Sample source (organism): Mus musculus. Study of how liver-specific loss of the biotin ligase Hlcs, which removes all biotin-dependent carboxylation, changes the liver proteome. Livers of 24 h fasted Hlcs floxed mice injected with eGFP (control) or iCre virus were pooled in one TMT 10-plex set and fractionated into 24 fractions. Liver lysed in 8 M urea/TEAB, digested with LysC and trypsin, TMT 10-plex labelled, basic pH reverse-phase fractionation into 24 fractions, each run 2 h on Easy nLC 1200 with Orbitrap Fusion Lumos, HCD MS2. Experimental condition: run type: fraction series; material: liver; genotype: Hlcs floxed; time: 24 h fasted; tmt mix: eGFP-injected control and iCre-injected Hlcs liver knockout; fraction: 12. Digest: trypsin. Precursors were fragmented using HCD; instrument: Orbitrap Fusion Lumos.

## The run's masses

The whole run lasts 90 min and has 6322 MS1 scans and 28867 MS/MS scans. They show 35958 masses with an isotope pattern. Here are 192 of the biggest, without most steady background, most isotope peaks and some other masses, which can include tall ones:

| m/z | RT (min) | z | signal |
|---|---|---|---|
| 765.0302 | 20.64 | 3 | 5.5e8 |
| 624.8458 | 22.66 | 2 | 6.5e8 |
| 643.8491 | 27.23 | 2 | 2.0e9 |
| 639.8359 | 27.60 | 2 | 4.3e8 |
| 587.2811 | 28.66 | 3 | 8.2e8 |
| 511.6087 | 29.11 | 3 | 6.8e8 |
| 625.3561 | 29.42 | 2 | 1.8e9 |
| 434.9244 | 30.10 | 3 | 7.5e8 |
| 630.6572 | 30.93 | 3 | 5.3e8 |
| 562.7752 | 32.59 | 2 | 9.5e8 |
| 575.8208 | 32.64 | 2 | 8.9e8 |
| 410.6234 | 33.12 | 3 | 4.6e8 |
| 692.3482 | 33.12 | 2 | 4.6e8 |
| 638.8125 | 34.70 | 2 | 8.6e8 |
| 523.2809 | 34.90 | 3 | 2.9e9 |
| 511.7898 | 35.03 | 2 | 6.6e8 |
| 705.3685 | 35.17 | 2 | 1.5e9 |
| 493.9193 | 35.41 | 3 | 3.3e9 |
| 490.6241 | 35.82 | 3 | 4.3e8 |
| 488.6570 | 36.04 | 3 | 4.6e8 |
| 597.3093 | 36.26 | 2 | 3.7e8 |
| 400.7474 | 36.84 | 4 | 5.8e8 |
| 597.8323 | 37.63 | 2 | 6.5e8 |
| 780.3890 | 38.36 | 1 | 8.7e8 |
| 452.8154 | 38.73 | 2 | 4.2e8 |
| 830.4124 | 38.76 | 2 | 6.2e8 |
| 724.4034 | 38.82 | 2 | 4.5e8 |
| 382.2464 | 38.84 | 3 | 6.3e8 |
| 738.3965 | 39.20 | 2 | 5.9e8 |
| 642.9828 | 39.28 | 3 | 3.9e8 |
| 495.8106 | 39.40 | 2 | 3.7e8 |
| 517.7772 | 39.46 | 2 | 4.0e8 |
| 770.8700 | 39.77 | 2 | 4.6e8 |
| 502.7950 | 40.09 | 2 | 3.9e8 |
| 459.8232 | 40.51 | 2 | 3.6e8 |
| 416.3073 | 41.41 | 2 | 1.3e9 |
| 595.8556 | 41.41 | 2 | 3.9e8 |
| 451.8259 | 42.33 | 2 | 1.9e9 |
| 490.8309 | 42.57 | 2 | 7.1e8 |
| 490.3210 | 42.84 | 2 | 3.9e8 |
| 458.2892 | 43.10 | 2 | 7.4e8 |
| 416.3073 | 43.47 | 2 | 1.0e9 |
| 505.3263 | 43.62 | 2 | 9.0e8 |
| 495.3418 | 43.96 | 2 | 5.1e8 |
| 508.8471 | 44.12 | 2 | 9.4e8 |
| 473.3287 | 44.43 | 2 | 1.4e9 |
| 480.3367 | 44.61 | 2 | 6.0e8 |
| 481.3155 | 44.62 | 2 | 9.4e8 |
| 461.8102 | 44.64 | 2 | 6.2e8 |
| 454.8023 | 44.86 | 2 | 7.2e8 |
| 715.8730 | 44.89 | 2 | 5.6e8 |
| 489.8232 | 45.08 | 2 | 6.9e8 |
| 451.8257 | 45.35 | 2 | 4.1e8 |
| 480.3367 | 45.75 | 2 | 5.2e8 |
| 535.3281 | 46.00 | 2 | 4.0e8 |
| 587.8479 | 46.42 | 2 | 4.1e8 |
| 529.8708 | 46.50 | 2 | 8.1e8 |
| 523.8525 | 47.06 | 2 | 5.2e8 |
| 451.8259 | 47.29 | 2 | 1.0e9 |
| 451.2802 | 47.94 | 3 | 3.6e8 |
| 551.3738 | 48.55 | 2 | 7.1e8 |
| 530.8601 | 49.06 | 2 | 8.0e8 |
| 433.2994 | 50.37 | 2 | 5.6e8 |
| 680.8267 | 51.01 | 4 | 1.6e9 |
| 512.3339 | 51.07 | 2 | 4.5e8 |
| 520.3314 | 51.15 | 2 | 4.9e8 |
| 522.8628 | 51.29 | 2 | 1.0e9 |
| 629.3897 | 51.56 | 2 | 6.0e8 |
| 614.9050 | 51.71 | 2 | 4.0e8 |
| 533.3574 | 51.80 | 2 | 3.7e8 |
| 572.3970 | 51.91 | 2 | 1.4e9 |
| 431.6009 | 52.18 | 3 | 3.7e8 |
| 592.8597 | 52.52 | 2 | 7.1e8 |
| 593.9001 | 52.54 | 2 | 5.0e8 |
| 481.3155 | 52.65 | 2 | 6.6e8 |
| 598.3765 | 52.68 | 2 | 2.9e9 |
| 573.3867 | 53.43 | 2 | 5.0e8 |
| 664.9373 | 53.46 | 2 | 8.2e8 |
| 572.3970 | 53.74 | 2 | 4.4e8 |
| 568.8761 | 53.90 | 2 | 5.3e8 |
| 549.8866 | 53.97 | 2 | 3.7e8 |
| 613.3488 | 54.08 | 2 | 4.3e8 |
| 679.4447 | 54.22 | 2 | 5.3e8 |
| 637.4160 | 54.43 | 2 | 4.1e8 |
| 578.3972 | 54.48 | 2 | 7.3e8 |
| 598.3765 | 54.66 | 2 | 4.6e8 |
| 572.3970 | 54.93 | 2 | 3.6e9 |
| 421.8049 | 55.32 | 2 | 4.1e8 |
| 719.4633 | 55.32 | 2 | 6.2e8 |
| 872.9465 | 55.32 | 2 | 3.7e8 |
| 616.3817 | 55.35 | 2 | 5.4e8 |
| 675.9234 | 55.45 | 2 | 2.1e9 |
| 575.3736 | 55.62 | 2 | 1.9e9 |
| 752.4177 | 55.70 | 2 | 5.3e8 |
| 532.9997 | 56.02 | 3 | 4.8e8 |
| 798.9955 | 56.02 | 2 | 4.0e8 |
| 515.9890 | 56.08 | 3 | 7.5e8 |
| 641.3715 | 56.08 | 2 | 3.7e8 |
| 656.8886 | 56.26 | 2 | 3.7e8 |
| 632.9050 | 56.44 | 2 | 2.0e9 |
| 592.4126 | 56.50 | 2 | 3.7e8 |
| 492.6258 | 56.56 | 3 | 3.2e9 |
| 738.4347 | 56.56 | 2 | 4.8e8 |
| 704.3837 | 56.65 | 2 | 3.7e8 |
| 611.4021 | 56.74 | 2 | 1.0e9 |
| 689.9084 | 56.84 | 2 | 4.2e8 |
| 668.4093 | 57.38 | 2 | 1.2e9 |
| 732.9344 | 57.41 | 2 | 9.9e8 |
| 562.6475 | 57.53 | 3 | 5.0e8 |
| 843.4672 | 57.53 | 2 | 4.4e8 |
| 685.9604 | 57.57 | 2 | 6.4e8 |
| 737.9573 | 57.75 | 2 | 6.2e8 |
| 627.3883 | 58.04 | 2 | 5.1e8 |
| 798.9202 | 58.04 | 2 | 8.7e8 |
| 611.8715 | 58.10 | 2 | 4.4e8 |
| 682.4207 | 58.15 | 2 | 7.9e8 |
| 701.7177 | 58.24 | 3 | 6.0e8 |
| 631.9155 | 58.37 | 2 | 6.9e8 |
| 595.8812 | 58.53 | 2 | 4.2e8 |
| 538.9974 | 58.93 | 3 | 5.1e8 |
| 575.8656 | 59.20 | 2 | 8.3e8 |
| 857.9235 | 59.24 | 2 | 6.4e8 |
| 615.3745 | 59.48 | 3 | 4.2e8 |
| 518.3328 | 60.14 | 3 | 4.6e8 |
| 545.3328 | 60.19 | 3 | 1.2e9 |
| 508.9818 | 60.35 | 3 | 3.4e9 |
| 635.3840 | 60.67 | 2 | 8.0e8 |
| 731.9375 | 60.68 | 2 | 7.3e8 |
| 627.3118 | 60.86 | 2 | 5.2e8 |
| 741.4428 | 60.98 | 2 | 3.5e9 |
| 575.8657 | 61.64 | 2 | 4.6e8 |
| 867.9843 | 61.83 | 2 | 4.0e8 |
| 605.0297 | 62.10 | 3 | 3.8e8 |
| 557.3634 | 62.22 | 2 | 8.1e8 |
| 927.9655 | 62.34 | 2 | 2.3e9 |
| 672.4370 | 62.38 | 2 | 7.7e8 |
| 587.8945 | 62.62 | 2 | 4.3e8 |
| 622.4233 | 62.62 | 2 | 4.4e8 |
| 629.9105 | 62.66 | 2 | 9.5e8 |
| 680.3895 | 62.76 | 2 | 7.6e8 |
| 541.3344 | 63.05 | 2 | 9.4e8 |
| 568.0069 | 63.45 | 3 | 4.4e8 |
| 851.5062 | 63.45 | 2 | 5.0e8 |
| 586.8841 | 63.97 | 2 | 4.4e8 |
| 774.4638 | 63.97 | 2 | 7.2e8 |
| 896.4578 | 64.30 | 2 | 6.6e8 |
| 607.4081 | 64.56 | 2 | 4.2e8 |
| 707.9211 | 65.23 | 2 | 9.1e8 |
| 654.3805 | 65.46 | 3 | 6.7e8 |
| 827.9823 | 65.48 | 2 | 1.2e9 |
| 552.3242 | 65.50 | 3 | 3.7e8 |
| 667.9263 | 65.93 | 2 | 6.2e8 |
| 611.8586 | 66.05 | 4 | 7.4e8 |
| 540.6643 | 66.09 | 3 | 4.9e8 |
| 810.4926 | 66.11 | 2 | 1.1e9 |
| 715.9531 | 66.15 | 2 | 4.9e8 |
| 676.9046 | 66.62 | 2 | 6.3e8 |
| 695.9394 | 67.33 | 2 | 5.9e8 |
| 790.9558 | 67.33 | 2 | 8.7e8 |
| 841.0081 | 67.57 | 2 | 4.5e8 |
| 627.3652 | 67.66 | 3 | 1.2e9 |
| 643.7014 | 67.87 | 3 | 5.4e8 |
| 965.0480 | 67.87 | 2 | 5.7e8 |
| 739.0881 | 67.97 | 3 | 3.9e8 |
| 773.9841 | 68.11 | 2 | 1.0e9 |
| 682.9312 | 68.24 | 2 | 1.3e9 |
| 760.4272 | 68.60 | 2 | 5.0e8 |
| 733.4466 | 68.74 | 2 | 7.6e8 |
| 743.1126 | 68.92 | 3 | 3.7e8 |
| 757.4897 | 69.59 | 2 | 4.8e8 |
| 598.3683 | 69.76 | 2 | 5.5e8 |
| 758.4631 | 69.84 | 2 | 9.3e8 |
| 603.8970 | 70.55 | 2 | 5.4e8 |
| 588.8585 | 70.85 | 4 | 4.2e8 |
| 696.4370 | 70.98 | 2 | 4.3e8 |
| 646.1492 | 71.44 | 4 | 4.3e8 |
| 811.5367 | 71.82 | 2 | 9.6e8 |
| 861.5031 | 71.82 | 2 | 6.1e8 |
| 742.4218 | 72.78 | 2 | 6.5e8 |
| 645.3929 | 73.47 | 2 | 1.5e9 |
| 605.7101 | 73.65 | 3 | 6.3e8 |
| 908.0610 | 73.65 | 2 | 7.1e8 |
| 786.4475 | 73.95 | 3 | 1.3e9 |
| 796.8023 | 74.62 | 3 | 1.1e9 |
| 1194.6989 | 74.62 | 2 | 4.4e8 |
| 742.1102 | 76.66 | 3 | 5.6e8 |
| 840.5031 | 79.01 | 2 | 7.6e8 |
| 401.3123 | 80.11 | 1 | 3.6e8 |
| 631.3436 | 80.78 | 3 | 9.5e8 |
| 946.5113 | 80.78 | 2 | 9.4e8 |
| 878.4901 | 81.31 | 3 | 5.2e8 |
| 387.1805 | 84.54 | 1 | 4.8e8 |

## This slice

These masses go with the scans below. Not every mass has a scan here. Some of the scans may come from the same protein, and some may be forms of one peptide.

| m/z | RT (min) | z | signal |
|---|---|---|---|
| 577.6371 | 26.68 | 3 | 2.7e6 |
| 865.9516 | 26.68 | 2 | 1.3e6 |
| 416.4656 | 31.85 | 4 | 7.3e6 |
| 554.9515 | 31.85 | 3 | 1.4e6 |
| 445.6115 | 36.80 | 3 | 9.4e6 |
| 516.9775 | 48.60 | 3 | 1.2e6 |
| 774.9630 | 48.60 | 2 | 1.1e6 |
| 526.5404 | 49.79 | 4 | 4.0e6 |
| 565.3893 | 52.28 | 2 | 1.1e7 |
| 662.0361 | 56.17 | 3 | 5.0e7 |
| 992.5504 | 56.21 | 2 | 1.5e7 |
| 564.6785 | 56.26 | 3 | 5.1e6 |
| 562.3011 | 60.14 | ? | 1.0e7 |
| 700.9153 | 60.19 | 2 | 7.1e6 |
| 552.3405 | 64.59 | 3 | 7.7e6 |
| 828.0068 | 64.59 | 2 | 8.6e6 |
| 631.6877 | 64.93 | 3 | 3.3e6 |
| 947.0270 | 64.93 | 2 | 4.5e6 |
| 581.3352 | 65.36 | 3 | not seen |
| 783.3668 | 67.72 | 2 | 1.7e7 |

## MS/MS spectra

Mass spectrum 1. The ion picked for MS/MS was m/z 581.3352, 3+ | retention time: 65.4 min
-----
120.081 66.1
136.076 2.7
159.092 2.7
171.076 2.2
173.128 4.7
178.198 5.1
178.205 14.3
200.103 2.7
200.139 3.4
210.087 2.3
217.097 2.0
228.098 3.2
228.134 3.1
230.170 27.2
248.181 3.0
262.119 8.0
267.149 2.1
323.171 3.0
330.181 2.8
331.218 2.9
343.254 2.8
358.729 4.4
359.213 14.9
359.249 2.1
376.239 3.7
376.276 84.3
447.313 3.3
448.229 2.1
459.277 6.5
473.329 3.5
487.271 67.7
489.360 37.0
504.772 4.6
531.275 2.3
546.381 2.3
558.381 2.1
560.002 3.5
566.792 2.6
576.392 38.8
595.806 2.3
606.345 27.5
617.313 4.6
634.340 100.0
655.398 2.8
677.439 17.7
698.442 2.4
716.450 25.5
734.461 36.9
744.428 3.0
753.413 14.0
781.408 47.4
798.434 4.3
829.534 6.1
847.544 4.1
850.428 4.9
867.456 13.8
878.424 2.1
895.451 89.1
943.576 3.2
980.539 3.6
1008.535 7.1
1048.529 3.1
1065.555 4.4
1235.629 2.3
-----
Best match: (tmt)-EQFFNLGTSIK(tmt)
ID confidence: firm, 99%
Assignments: {"F immonium": 120.08, "NL-CO internal": 200.14, "NL internal": 228.13, "whole tag": 230.17, "FN internal": 262.12, "a1": 331.22, "y5-H2O++": 358.73, "b1": 359.21, "y1-NH3": 359.25, "y1": 376.28, "a2": 459.28, "b2": 487.27, "y2": 489.36, "y3-H2O": 558.38, "y3": 576.39, "a3": 606.35, "b3-NH3": 617.31, "b3": 634.34, "y4": 677.44, "y5-H2O": 716.45, "y5": 734.46, "a4": 753.41, "b4": 781.41, "y6-H2O": 829.53, "y6": 847.54, "a5": 867.46, "b5-NH3": 878.42, "b5": 895.45, "y7-H2O": 943.58, "a6": 980.54, "b6": 1008.54, "b7-NH3": 1048.53, "b7": 1065.56, "b9-H2O": 1235.63}

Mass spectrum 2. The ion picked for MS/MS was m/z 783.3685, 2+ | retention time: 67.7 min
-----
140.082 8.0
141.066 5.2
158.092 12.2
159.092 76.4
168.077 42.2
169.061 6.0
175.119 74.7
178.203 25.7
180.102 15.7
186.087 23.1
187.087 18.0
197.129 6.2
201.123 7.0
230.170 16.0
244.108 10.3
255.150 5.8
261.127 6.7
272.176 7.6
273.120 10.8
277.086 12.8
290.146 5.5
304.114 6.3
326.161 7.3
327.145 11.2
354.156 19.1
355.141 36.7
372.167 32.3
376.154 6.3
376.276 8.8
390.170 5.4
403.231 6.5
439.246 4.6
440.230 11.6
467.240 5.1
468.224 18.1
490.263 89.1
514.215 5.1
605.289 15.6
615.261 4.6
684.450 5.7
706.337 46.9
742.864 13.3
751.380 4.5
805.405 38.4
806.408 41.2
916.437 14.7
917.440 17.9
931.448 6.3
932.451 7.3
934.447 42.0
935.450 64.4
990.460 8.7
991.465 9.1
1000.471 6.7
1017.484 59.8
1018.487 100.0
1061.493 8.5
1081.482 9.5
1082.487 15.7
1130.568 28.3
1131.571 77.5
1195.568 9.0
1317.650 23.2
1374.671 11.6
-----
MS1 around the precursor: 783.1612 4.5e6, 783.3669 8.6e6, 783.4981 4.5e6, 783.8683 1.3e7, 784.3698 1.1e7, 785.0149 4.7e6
Best match: QGWLM(ox)EVTDSLDR
ID confidence: firm, 99%
Assignments: {"a2": 158.09, "W immonium": 159.09, "b2-H2O": 168.08, "b2-NH3": 169.06, "y1": 175.12, "b2": 186.09, "VT internal": 201.12, "GW internal": 244.11, "LM(ox) internal": 261.13, "y2-NH3": 273.12, "M(ox)E internal": 277.09, "y2": 290.15, "TDS internal": 304.11, "b3-H2O": 354.16, "b3-NH3": 355.14, "b3": 372.17, "M(ox)EV internal": 376.15, "LM(ox)E internal": 390.17, "y3": 403.23, "b4-H2O": 467.24, "b4-NH3": 468.22, "y4": 490.26, "y5": 605.29, "b5-NH3": 615.26, "y6": 706.34, "y7": 805.41, "y8-H2O": 916.44, "y8": 934.45, "y9-CH4SO": 1017.48, "y9": 1081.48, "y10-CH4SO": 1130.57}

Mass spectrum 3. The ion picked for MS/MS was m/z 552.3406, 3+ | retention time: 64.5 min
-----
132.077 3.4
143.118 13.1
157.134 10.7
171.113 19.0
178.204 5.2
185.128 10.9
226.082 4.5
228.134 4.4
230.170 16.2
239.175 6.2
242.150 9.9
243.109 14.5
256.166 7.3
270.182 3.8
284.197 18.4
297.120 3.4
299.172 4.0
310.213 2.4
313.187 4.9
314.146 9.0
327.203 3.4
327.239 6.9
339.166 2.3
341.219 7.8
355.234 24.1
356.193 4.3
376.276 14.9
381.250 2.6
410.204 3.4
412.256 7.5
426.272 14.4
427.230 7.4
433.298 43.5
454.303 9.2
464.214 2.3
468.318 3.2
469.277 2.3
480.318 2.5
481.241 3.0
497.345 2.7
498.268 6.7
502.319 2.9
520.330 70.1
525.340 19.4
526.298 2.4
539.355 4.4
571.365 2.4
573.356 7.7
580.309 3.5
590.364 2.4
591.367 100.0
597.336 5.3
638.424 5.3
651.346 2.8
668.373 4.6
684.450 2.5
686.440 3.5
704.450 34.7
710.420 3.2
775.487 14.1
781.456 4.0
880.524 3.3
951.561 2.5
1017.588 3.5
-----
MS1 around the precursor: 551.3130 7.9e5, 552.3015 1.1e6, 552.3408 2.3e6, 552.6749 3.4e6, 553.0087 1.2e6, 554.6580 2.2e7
Best match: VAIAVAINQAIASGK(tmt)
ID confidence: firm, 99%
Assignments: {"a2": 143.12, "AI-CO internal": 157.13, "b2": 171.11, "AI internal": 185.13, "IN internal": 228.13, "whole tag": 230.17, "AVA internal": 242.15, "NQ internal": 243.11, "AIA internal": 256.17, "b3": 284.20, "AIN internal": 299.17, "QAI internal": 313.19, "NQA internal": 314.15, "a4": 327.24, "b4": 355.23, "INQ internal": 356.19, "y1": 376.28, "AINQ internal": 427.23, "y2": 433.30, "b5": 454.30, "a6": 497.35, "y3-H2O": 502.32, "y3": 520.33, "b6": 525.34, "y4-H2O": 573.36, "y4": 591.37, "b7": 638.42, "y5-H2O": 686.44, "y5": 704.45, "y6": 775.49, "b9": 880.52, "b10": 951.56, "y8": 1017.59}

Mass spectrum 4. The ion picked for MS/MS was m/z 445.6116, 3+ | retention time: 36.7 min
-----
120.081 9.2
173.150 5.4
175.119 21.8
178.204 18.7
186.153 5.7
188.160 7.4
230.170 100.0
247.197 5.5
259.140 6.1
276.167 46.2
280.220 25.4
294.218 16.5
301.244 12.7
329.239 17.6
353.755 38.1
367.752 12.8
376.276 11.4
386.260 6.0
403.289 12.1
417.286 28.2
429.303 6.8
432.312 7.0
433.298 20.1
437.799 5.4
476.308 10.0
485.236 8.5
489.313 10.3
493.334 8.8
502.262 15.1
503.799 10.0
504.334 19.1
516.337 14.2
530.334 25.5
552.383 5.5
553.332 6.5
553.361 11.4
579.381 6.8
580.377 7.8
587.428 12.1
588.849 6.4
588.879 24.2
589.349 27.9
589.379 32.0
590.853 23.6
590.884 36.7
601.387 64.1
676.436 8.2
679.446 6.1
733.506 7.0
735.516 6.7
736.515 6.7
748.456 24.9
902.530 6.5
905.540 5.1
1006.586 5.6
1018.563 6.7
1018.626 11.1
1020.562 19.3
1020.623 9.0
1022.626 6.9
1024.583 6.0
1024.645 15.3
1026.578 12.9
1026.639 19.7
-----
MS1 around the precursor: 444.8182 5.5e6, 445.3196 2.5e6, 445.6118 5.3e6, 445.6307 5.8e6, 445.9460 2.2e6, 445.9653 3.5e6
Best match: (tmt)-VFK(tmt)PETR
ID confidence: good, 95%
Assignments: {"F immonium": 120.08, "y1": 175.12, "whole tag": 230.17, "y2-NH3": 259.14, "y2": 276.17, "a1": 301.24, "b1": 329.24, "b3++": 417.29, "b2": 476.31, "y4-NH3": 485.24, "y4": 502.26, "y6++": 503.80, "b5++": 530.33, "y6": 1006.59}

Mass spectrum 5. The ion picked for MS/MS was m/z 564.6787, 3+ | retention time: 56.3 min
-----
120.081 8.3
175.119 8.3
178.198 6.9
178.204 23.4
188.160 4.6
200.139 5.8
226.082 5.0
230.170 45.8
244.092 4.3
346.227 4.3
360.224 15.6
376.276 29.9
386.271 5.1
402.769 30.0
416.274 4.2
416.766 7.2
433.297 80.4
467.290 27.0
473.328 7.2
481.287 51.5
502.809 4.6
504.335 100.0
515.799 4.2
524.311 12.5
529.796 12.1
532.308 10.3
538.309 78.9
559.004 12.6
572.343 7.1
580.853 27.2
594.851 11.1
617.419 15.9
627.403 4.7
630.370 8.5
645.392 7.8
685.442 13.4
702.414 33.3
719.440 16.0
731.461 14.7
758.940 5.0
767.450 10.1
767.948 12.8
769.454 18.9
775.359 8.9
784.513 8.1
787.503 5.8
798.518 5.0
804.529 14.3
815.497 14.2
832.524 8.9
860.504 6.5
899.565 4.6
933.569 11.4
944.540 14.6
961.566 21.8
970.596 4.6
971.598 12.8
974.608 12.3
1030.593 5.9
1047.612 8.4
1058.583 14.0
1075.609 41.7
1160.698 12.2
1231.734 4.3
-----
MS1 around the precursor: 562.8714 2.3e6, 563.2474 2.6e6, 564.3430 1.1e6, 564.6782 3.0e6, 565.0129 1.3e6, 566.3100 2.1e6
Best match: (tmt)-RYLGIENLAGK(tmt)
ID confidence: firm, 99%
Assignments: {"EN-H2O internal": 226.08, "whole tag": 230.17, "EN internal": 244.09, "b4++": 360.22, "y1": 376.28, "b1": 386.27, "y2-NH3": 416.27, "b5++": 416.77, "y2": 433.30, "b6++": 481.29, "y3": 504.34, "b7-NH3++": 529.80, "b2-NH3": 532.31, "b7++": 538.31, "p-NH3+++": 559.00, "b8++": 594.85, "y4": 617.42, "b9++": 630.37, "b3-NH3": 645.39, "b4-NH3": 702.41, "b4": 719.44, "y5": 731.46, "a5": 804.53, "b5-NH3": 815.50, "b5": 832.52, "y6": 860.50, "a6": 933.57, "b6-NH3": 944.54, "b6": 961.57, "a7": 1047.61, "b7-NH3": 1058.58, "b7": 1075.61}

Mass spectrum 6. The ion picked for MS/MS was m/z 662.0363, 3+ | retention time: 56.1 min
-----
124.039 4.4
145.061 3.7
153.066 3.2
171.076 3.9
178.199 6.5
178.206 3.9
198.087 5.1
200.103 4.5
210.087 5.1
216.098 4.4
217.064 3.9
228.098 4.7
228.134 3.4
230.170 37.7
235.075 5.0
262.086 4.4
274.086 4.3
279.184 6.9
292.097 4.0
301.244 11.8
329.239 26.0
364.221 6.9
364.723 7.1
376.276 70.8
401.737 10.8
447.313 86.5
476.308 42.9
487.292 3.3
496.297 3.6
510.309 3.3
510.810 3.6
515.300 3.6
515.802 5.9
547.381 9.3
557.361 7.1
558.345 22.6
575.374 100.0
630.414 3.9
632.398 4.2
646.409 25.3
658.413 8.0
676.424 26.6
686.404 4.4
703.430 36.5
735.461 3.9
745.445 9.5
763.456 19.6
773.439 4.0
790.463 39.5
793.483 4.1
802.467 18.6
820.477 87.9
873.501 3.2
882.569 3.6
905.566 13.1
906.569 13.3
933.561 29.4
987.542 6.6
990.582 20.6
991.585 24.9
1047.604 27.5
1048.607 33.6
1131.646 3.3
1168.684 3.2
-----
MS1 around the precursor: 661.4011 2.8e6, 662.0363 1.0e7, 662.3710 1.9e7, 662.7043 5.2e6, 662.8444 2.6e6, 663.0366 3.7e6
Best match: (tmt)-VFVTSGLGGM(ox)SGAQAK(tmt)
ID confidence: firm, 99%
Assignments: {"SG internal": 145.06, "SGA-H2O internal": 198.09, "AQ internal": 200.10, "SGA internal": 216.10, "M(ox)S-H2O internal": 217.06, "GLG internal": 228.13, "whole tag": 230.17, "M(ox)S internal": 235.08, "GGM(ox) internal": 262.09, "GM(ox)S-H2O internal": 274.09, "GM(ox)S internal": 292.10, "a1": 301.24, "b1": 329.24, "y1": 376.28, "y2": 447.31, "b2": 476.31, "a3": 547.38, "b3-H2O": 557.36, "y3-NH3": 558.35, "b3": 575.37, "y4": 646.41, "b4-H2O": 658.41, "b4": 676.42, "y5-NH3": 686.40, "y5": 703.43, "a5": 735.46, "b5-H2O": 745.45, "b5": 763.46, "y6-NH3": 773.44, "y6": 790.46, "b6-H2O": 802.47, "b6": 820.48, "y7-CH4SO": 873.50, "a7": 905.57, "a7 13C": 906.57, "b7": 933.56, "y9-CH4SO": 987.54, "b8": 990.58, "b8 13C": 991.59, "b9": 1047.60, "b9 13C": 1048.61}

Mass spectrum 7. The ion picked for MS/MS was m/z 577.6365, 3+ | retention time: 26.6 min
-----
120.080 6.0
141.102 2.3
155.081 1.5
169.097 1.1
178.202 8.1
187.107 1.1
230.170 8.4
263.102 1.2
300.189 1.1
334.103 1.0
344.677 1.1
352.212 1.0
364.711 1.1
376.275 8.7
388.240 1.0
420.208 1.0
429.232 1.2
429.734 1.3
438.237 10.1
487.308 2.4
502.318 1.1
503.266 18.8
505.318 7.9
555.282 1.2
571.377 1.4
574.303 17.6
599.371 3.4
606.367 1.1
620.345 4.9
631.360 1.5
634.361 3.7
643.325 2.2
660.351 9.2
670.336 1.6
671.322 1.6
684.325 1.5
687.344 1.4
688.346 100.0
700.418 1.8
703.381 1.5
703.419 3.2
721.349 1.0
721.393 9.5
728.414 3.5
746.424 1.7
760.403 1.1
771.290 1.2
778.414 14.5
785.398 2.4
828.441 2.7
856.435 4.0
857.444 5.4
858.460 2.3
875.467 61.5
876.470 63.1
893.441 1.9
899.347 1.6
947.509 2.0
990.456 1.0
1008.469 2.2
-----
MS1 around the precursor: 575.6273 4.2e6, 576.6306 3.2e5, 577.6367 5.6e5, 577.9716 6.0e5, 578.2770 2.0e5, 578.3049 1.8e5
Best match: (tmt)-GTDANPAPGSK(tmt)EE
ID confidence: good, 95%
Assignments: {"PA-CO internal": 141.10, "PG internal": 155.08, "PA internal": 169.10, "whole tag": 230.17, "b2": 388.24, "y6-H2O++": 429.23, "y6++": 438.24, "K(tmt)E internal": 487.31, "GSK(tmt) internal": 502.32, "b3": 503.27, "b4": 574.30, "PGSK(tmt) internal": 599.37, "GSK(tmt)E internal": 631.36, "y3": 634.36, "a5": 660.35, "b5-H2O": 670.34, "b5-NH3": 671.32, "b5": 688.35, "y4-H2O": 703.38, "y4": 721.39, "PGSK(tmt)E internal": 728.41, "y5-H2O": 760.40, "y5": 778.41, "b6": 785.40, "a7": 828.44, "b7": 856.44, "y6": 875.47, "y6 13C": 876.47}

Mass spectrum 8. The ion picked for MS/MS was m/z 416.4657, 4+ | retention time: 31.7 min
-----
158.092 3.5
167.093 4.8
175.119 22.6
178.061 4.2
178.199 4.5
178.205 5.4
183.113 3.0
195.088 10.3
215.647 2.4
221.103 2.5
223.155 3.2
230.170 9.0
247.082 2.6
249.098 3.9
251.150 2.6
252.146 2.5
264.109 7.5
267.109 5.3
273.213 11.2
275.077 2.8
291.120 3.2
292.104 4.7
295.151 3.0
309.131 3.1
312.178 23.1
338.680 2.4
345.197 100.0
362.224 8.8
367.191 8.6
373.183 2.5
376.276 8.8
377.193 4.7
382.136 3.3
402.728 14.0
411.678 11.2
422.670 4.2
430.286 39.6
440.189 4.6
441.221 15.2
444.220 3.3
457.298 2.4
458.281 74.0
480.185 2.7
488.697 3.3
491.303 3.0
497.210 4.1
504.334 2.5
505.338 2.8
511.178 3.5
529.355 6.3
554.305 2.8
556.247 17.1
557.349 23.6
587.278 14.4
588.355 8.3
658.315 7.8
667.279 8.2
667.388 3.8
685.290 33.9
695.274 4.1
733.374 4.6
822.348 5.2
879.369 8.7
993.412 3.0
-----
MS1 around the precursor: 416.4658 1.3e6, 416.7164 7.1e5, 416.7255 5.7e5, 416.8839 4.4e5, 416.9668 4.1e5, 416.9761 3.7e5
Best match: (tmt)-DIVLNGHEDEHR
ID confidence: firm, 99%
Assignments: {"y1-NH3": 158.09, "GH-CO internal": 167.09, "y1": 175.12, "GH internal": 195.09, "whole tag": 230.17, "HE-H2O internal": 249.10, "HE internal": 267.11, "y2-NH3": 295.15, "NGH internal": 309.13, "y2": 312.18, "b1": 345.20, "HED internal": 382.14, "y6++": 411.68, "a2": 430.29, "y7++": 440.19, "y3": 441.22, "b2": 458.28, "y8-NH3++": 488.70, "y8++": 497.21, "HEDE internal": 511.18, "a3": 529.36, "b8++": 554.31, "y4": 556.25, "b3": 557.35, "y5-H2O": 667.28, "y5": 685.29, "y6": 822.35, "y7": 879.37, "y8": 993.41}

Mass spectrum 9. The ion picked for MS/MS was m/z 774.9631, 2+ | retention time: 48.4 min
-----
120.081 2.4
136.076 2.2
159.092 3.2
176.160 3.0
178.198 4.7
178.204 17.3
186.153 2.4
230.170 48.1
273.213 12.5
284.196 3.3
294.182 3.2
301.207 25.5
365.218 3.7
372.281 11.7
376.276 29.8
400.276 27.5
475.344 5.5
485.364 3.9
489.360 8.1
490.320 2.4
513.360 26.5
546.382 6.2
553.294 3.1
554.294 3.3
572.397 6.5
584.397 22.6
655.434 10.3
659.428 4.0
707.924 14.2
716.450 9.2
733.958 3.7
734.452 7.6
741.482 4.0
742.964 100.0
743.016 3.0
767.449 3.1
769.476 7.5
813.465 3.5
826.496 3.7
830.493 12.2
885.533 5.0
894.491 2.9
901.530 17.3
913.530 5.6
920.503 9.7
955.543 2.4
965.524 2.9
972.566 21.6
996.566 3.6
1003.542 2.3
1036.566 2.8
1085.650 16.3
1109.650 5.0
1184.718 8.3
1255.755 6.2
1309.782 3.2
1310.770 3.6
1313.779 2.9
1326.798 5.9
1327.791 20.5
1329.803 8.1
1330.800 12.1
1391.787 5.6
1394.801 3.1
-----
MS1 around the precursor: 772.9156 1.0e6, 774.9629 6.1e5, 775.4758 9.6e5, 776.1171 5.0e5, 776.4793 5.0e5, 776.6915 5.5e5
Best match: (tmt)-AVLAANGSM(ox)LK(tmt)
ID confidence: firm, 99%
Assignments: {"whole tag": 230.17, "a1": 273.21, "VLA internal": 284.20, "b1": 301.21, "a2": 372.28, "y1": 376.28, "b2": 400.28, "a3": 485.36, "y2": 489.36, "b3": 513.36, "y3-CH4SO": 572.40, "b4": 584.40, "b5": 655.43, "y4-CH4SO": 659.43, "y5-CH4SO": 716.45, "a6": 741.48, "p-CH4SO++": 742.96, "b6": 769.48, "b7": 826.50, "y6-CH4SO": 830.49, "a8": 885.53, "y6": 894.49, "y7-CH4SO": 901.53, "b8": 913.53, "y7": 965.52, "y8-CH4SO": 972.57, "b9-CH4SO": 996.57, "y8": 1036.57, "y9-CH4SO": 1085.65, "b10-CH4SO": 1109.65, "y10-CH4SO": 1184.72}

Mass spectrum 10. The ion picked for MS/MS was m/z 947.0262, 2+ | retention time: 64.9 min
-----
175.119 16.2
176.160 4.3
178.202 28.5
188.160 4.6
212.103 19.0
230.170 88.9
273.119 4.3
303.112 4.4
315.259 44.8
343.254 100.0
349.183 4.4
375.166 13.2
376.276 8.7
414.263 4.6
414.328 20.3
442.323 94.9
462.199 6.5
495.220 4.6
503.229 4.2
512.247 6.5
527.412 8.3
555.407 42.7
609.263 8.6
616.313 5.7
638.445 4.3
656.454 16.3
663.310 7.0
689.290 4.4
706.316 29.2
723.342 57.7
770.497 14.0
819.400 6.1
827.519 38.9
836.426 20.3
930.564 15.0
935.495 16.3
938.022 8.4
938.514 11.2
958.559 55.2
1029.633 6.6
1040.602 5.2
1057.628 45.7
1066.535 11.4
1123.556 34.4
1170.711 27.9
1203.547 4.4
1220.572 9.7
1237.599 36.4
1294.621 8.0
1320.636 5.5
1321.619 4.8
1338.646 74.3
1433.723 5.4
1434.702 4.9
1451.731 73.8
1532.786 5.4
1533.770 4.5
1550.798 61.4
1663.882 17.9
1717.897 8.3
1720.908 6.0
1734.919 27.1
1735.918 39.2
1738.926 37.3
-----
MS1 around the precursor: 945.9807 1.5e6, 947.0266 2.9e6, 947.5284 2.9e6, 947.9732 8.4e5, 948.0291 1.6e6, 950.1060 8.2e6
Best match: (tmt)-LVITNGMVIPNYSSR
ID confidence: firm, 99%
Assignments: {"y1": 175.12, "PN internal": 212.10, "whole tag": 230.17, "TNG internal": 273.12, "NGM internal": 303.11, "a1": 315.26, "b1": 343.25, "y3": 349.18, "PNY internal": 375.17, "a2": 414.33, "b2": 442.32, "PNYS internal": 462.20, "y4-NH3": 495.22, "y4": 512.25, "a3": 527.41, "b3": 555.41, "y5-NH3": 609.26, "b4-H2O": 638.45, "b4": 656.45, "y6-NH3": 706.32, "y6": 723.34, "b5": 770.50, "y7-NH3": 819.40, "b6": 827.52, "y7": 836.43, "a7": 930.56, "y8": 935.50, "p-H2O++": 938.02, "p-NH3++": 938.51, "b7": 958.56, "a8": 1029.63, "b8-NH3": 1040.60, "b8": 1057.63, "y9": 1066.54, "y10": 1123.56, "b9": 1170.71, "y11-NH3": 1220.57, "y11": 1237.60, "y12-H2O": 1320.64, "y12-NH3": 1321.62, "y12": 1338.65, "y13-H2O": 1433.72, "y13-NH3": 1434.70, "y13": 1451.73, "y14-H2O": 1532.79, "y14-NH3": 1533.77, "y14": 1550.80}

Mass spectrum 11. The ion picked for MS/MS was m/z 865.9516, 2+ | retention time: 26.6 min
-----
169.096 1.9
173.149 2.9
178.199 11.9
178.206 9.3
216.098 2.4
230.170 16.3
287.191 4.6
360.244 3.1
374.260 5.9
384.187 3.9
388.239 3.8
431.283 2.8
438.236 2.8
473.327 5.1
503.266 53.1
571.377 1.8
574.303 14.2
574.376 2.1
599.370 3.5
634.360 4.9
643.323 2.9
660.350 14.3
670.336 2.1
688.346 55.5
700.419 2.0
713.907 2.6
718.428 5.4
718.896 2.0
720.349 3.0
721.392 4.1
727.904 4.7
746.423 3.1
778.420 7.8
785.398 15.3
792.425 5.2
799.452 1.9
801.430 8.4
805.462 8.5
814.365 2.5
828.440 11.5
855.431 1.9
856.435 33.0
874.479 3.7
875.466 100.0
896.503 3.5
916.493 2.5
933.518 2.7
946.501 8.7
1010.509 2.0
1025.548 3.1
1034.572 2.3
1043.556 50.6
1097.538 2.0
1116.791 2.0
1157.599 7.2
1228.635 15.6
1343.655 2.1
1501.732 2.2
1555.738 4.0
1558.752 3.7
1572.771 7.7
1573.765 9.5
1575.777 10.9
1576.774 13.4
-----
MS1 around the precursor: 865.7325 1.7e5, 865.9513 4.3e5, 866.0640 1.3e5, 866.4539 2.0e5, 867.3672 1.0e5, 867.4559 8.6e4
The same neutral mass as scan 7, at another charge and at about the same time. The peaks in common include scan 7's b5, b6, b7, y3, y4, y5, y6 and y6++.
Best match: (tmt)-GTDANPAPGSK(tmt)EE
ID confidence: firm, 99%
Assignments: {"PA internal": 169.10, "whole tag": 230.17, "b1": 287.19, "a2": 360.24, "b2": 388.24, "y6++": 438.24, "b3": 503.27, "b4": 574.30, "PGSK(tmt) internal": 599.37, "y3": 634.36, "a5": 660.35, "b5-H2O": 670.34, "b5": 688.35, "b11-H2O++": 718.90, "y4": 721.39, "b11++": 727.90, "y5": 778.42, "b6": 785.40, "b12++": 792.43, "a7": 828.44, "b7": 856.44, "y6": 875.47, "y7": 946.50, "b9": 1010.51, "y8-H2O": 1025.55, "y8": 1043.56, "b10": 1097.54, "y9": 1157.60, "y10": 1228.64, "y11": 1343.66}

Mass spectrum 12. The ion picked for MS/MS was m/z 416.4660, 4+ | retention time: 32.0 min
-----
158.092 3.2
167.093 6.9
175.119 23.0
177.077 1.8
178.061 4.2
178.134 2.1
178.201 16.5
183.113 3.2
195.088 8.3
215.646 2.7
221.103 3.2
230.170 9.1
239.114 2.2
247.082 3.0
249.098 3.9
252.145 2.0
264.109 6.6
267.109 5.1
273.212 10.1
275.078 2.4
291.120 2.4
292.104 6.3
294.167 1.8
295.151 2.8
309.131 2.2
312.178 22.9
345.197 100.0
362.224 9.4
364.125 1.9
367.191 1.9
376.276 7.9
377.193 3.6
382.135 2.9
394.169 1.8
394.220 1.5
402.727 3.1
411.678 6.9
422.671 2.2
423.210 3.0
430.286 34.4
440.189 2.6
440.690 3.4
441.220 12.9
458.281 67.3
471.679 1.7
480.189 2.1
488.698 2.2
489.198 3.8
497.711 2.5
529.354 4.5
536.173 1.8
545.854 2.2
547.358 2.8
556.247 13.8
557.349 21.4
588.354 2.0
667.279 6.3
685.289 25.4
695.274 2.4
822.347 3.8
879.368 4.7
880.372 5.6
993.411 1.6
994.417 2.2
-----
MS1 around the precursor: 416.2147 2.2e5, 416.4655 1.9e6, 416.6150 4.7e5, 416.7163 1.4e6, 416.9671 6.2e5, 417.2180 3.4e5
The same precursor as scan 8 and at about the same time. The peaks in common include scan 8's y3, y4, y5, y6, y6++, y7, y7++ and y8.
Best match: (tmt)-DIVLNGHEDEHR
ID confidence: firm, 99%
Assignments: {"y1-NH3": 158.09, "GH-CO internal": 167.09, "y1": 175.12, "GH internal": 195.09, "whole tag": 230.17, "HE-CO internal": 239.11, "HE-H2O internal": 249.10, "HE internal": 267.11, "y2-H2O": 294.17, "y2-NH3": 295.15, "NGH internal": 309.13, "y2": 312.18, "b1": 345.20, "HED-H2O internal": 364.13, "HED internal": 382.14, "y6++": 411.68, "y3-H2O": 423.21, "a2": 430.29, "y7++": 440.19, "y3": 441.22, "b2": 458.28, "y8-NH3++": 488.70, "a3": 529.35, "y4": 556.25, "b3": 557.35, "y5-H2O": 667.28, "y5": 685.29, "y6": 822.35, "y7": 879.37, "y8": 993.41}

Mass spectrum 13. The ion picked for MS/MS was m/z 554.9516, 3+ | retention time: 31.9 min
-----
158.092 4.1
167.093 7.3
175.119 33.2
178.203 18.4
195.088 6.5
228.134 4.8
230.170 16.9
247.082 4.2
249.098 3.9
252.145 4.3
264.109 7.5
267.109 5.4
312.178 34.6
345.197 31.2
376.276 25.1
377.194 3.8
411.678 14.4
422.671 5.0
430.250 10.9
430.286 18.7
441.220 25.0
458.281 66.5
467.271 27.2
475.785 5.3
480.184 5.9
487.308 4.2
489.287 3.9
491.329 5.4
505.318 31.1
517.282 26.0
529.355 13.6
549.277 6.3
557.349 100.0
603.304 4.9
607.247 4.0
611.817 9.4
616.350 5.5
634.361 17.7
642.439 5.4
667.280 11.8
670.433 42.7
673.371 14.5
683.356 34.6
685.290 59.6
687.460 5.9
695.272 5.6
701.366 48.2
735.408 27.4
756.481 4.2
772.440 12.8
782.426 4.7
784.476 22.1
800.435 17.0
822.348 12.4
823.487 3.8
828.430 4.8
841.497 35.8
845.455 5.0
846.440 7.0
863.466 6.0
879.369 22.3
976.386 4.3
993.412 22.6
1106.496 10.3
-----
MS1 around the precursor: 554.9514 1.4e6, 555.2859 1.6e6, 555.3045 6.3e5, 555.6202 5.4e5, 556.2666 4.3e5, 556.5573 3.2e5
The same neutral mass as scan 8, at another charge and at about the same time. Shared peaks include scan 8's y1, y2, y3, y5, y6, y6++, y7 and y8.
Best match: (tmt)-DIVLNGHEDEHR
ID confidence: firm, 99%
Assignments: {"y1-NH3": 158.09, "GH-CO internal": 167.09, "y1": 175.12, "GH internal": 195.09, "LN internal": 228.13, "whole tag": 230.17, "HE-H2O internal": 249.10, "HE internal": 267.11, "y2": 312.18, "b1": 345.20, "y6++": 411.68, "a2": 430.29, "y3": 441.22, "b2": 458.28, "a3": 529.36, "p-NH3+++": 549.28, "b3": 557.35, "b9-NH3++": 603.30, "b9++": 611.82, "a4": 642.44, "y5-H2O": 667.28, "b4": 670.43, "y5": 685.29, "a5": 756.48, "b5": 784.48, "y6": 822.35, "b6-H2O": 823.49, "b6": 841.50, "y7": 879.37, "y8-NH3": 976.39, "y8": 993.41, "y9": 1106.50}

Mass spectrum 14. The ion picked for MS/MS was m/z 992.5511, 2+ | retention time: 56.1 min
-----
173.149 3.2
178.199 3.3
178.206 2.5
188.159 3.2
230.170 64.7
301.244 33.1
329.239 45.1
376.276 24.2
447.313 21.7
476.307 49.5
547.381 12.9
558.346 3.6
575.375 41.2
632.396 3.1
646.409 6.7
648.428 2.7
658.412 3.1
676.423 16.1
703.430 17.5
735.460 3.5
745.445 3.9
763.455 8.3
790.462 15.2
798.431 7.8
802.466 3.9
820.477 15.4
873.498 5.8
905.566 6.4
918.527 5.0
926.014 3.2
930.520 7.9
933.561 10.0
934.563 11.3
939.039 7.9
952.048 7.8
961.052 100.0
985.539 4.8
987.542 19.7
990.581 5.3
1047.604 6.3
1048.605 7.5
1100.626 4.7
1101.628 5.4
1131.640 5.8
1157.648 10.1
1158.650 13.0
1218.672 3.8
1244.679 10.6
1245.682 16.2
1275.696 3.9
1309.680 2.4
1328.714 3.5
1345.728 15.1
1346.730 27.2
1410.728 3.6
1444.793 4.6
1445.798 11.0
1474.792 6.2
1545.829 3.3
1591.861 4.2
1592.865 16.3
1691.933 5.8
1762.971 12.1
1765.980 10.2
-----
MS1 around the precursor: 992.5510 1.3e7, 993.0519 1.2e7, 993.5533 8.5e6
Same neutral mass as scan 6, in a different charge state and at about the same time. Recurring here: scan 6's b7, b8, b9, y1, y2, y4, y5 and y6.
Best match: (tmt)-VFVTSGLGGM(ox)SGAQAK(tmt)
ID confidence: firm, 99%
Assignments: {"whole tag": 230.17, "a1": 301.24, "b1": 329.24, "y1": 376.28, "y2": 447.31, "b2": 476.31, "a3": 547.38, "y3-NH3": 558.35, "b3": 575.38, "y4": 646.41, "a4": 648.43, "b4-H2O": 658.41, "b4": 676.42, "y5": 703.43, "a5": 735.46, "b5-H2O": 745.45, "b5": 763.46, "y6": 790.46, "b6-H2O": 802.47, "b6": 820.48, "y7-CH4SO": 873.50, "a7": 905.57, "y8-CH4SO": 930.52, "b7": 933.56, "b7 13C": 934.56, "y9-CH4SO": 987.54, "b8": 990.58, "b9": 1047.60, "b9 13C": 1048.61, "y10-CH4SO": 1100.63, "y10-CH4SO 13C": 1101.63, "y11-CH4SO": 1157.65, "y11-CH4SO 13C": 1158.65, "y12-CH4SO": 1244.68, "y12-CH4SO 13C": 1245.68, "y13-CH4SO": 1345.73, "y14-CH4SO": 1444.79, "y15-CH4SO": 1591.86}

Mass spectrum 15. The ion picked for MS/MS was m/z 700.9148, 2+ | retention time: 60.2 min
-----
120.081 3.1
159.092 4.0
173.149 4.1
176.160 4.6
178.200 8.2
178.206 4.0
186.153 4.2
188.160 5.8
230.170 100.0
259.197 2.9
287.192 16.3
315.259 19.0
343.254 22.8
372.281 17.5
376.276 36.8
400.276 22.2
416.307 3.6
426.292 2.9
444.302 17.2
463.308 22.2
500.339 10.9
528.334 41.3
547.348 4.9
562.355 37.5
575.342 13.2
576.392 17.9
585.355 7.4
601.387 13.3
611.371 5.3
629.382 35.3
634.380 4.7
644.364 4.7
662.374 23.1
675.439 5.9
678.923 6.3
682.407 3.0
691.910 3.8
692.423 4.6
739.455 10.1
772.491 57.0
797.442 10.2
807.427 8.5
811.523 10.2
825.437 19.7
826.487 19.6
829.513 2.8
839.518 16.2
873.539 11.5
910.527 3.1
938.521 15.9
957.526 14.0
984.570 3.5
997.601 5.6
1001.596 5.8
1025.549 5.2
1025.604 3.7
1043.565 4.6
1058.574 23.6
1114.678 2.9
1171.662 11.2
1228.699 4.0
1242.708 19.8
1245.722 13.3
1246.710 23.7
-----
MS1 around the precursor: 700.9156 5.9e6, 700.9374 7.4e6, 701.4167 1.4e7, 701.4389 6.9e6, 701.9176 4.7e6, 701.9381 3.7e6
Best match: (tmt)-LTMSYLSK(tmt)
ID confidence: firm, 99%
Assignments: {"whole tag": 230.17, "a1": 315.26, "b1": 343.25, "y1": 376.28, "a2": 416.31, "b2-H2O": 426.29, "b2": 444.30, "y2": 463.31, "a3": 547.35, "b3": 575.34, "y3": 576.39, "a4": 634.38, "b4-H2O": 644.36, "b4": 662.37, "p-H2O++": 691.91, "y4": 739.46, "a5": 797.44, "b5-H2O": 807.43, "b5": 825.44, "y5": 826.49, "a6": 910.53, "b6": 938.52, "y6": 957.53, "b7": 1025.55, "y7": 1058.57}

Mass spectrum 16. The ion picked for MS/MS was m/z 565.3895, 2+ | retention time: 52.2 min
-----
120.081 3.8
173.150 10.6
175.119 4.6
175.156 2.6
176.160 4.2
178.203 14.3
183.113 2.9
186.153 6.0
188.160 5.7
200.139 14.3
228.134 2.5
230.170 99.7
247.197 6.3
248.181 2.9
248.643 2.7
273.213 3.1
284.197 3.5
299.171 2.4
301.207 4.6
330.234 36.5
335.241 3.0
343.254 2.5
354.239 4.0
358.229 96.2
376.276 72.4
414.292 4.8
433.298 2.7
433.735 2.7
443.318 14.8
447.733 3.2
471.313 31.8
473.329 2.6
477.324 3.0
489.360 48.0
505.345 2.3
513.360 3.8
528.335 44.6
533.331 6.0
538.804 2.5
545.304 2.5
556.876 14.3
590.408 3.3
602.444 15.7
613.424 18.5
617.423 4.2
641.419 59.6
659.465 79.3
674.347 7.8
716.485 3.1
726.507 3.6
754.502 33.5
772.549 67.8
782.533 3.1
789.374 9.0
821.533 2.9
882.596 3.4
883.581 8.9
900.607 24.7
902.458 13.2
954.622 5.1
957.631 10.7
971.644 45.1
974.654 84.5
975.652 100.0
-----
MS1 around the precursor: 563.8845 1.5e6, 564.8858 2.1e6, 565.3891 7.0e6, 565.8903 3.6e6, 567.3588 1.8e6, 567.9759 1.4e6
Best match: (tmt)-ALGGLLK(tmt)
ID confidence: speculative, 35%
Could also be: (tmt)-ALGGILK(tmt), speculative, 35%
These differ only by I and L, which have the same mass.
Assignments for the first candidate: {"LGG internal": 228.13, "whole tag": 230.17, "a1": 273.21, "GLL internal": 284.20, "b1": 301.21, "y4++": 330.23, "y1": 376.28, "b2": 414.29, "a3": 443.32, "b3": 471.31, "y2": 489.36, "b4": 528.34, "p-NH3++": 556.88, "y3": 602.44, "a5": 613.42, "b5": 641.42, "y4": 659.47, "y5": 716.49, "a6": 726.51, "b6": 754.50}

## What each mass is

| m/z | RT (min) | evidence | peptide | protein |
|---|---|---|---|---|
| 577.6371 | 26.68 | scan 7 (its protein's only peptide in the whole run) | (tmt)-GTDANPAPGSK(tmt)EE | Ecm1 (rests on one peptide) |
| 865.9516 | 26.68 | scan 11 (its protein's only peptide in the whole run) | (tmt)-GTDANPAPGSK(tmt)EE | Ecm1 (rests on one peptide) |
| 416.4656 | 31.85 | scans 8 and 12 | (tmt)-DIVLNGHEDEHR | Hsd3b3 |
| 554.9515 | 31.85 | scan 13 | (tmt)-DIVLNGHEDEHR | Hsd3b3 |
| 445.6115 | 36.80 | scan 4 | (tmt)-VFK(tmt)PETR | Hsd3b3 |
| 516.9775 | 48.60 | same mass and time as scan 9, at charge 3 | (tmt)-AVLAANGSM(ox)LK(tmt) | Hsd3b3 (or a close relative) |
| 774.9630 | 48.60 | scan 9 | (tmt)-AVLAANGSM(ox)LK(tmt) | Hsd3b3 (or a close relative) |
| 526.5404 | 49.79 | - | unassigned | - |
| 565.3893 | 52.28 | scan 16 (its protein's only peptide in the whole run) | (tmt)-ALGGLLK(tmt) (only a guess) | Msh5, if the peptide is right (rests on one peptide) |
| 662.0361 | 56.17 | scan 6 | (tmt)-VFVTSGLGGM(ox)SGAQAK(tmt) | Uroc1 |
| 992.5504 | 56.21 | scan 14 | (tmt)-VFVTSGLGGM(ox)SGAQAK(tmt) | Uroc1 |
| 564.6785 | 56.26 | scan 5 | (tmt)-RYLGIENLAGK(tmt) | Uroc1 |
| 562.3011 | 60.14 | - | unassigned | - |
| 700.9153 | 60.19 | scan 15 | (tmt)-LTMSYLSK(tmt) | Uroc1 |
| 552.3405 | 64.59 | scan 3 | VAIAVAINQAIASGK(tmt) | Uroc1 |
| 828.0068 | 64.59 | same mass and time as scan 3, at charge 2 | VAIAVAINQAIASGK(tmt) | Uroc1 |
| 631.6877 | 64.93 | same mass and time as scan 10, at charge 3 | (tmt)-LVITNGMVIPNYSSR | Uroc1 |
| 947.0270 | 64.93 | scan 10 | (tmt)-LVITNGMVIPNYSSR | Uroc1 |
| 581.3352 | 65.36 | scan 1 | (tmt)-EQFFNLGTSIK(tmt) | Hsd3b3 |
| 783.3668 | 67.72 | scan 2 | QGWLM(ox)EVTDSLDR | Uroc1 |

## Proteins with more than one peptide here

- Scans 1, 4, 8, 9, 12 and 13: 4 peptides of 3 beta-hydroxysteroid dehydrogenase/Delta 5-->4-isomerase type 3 (Hsd3b3, P26150). These scans cover residues 38-55, 136-147 and 165-175 of its 373 residues. 1 of the peptides could also come from a close relative.
- Scans 2, 3, 5, 6, 10, 14 and 15: 6 peptides of Urocanate hydratase (Uroc1, Q8VC12). These scans cover residues 140-147, 174-188, 232-258, 283-295 and 520-534 of its 676 residues.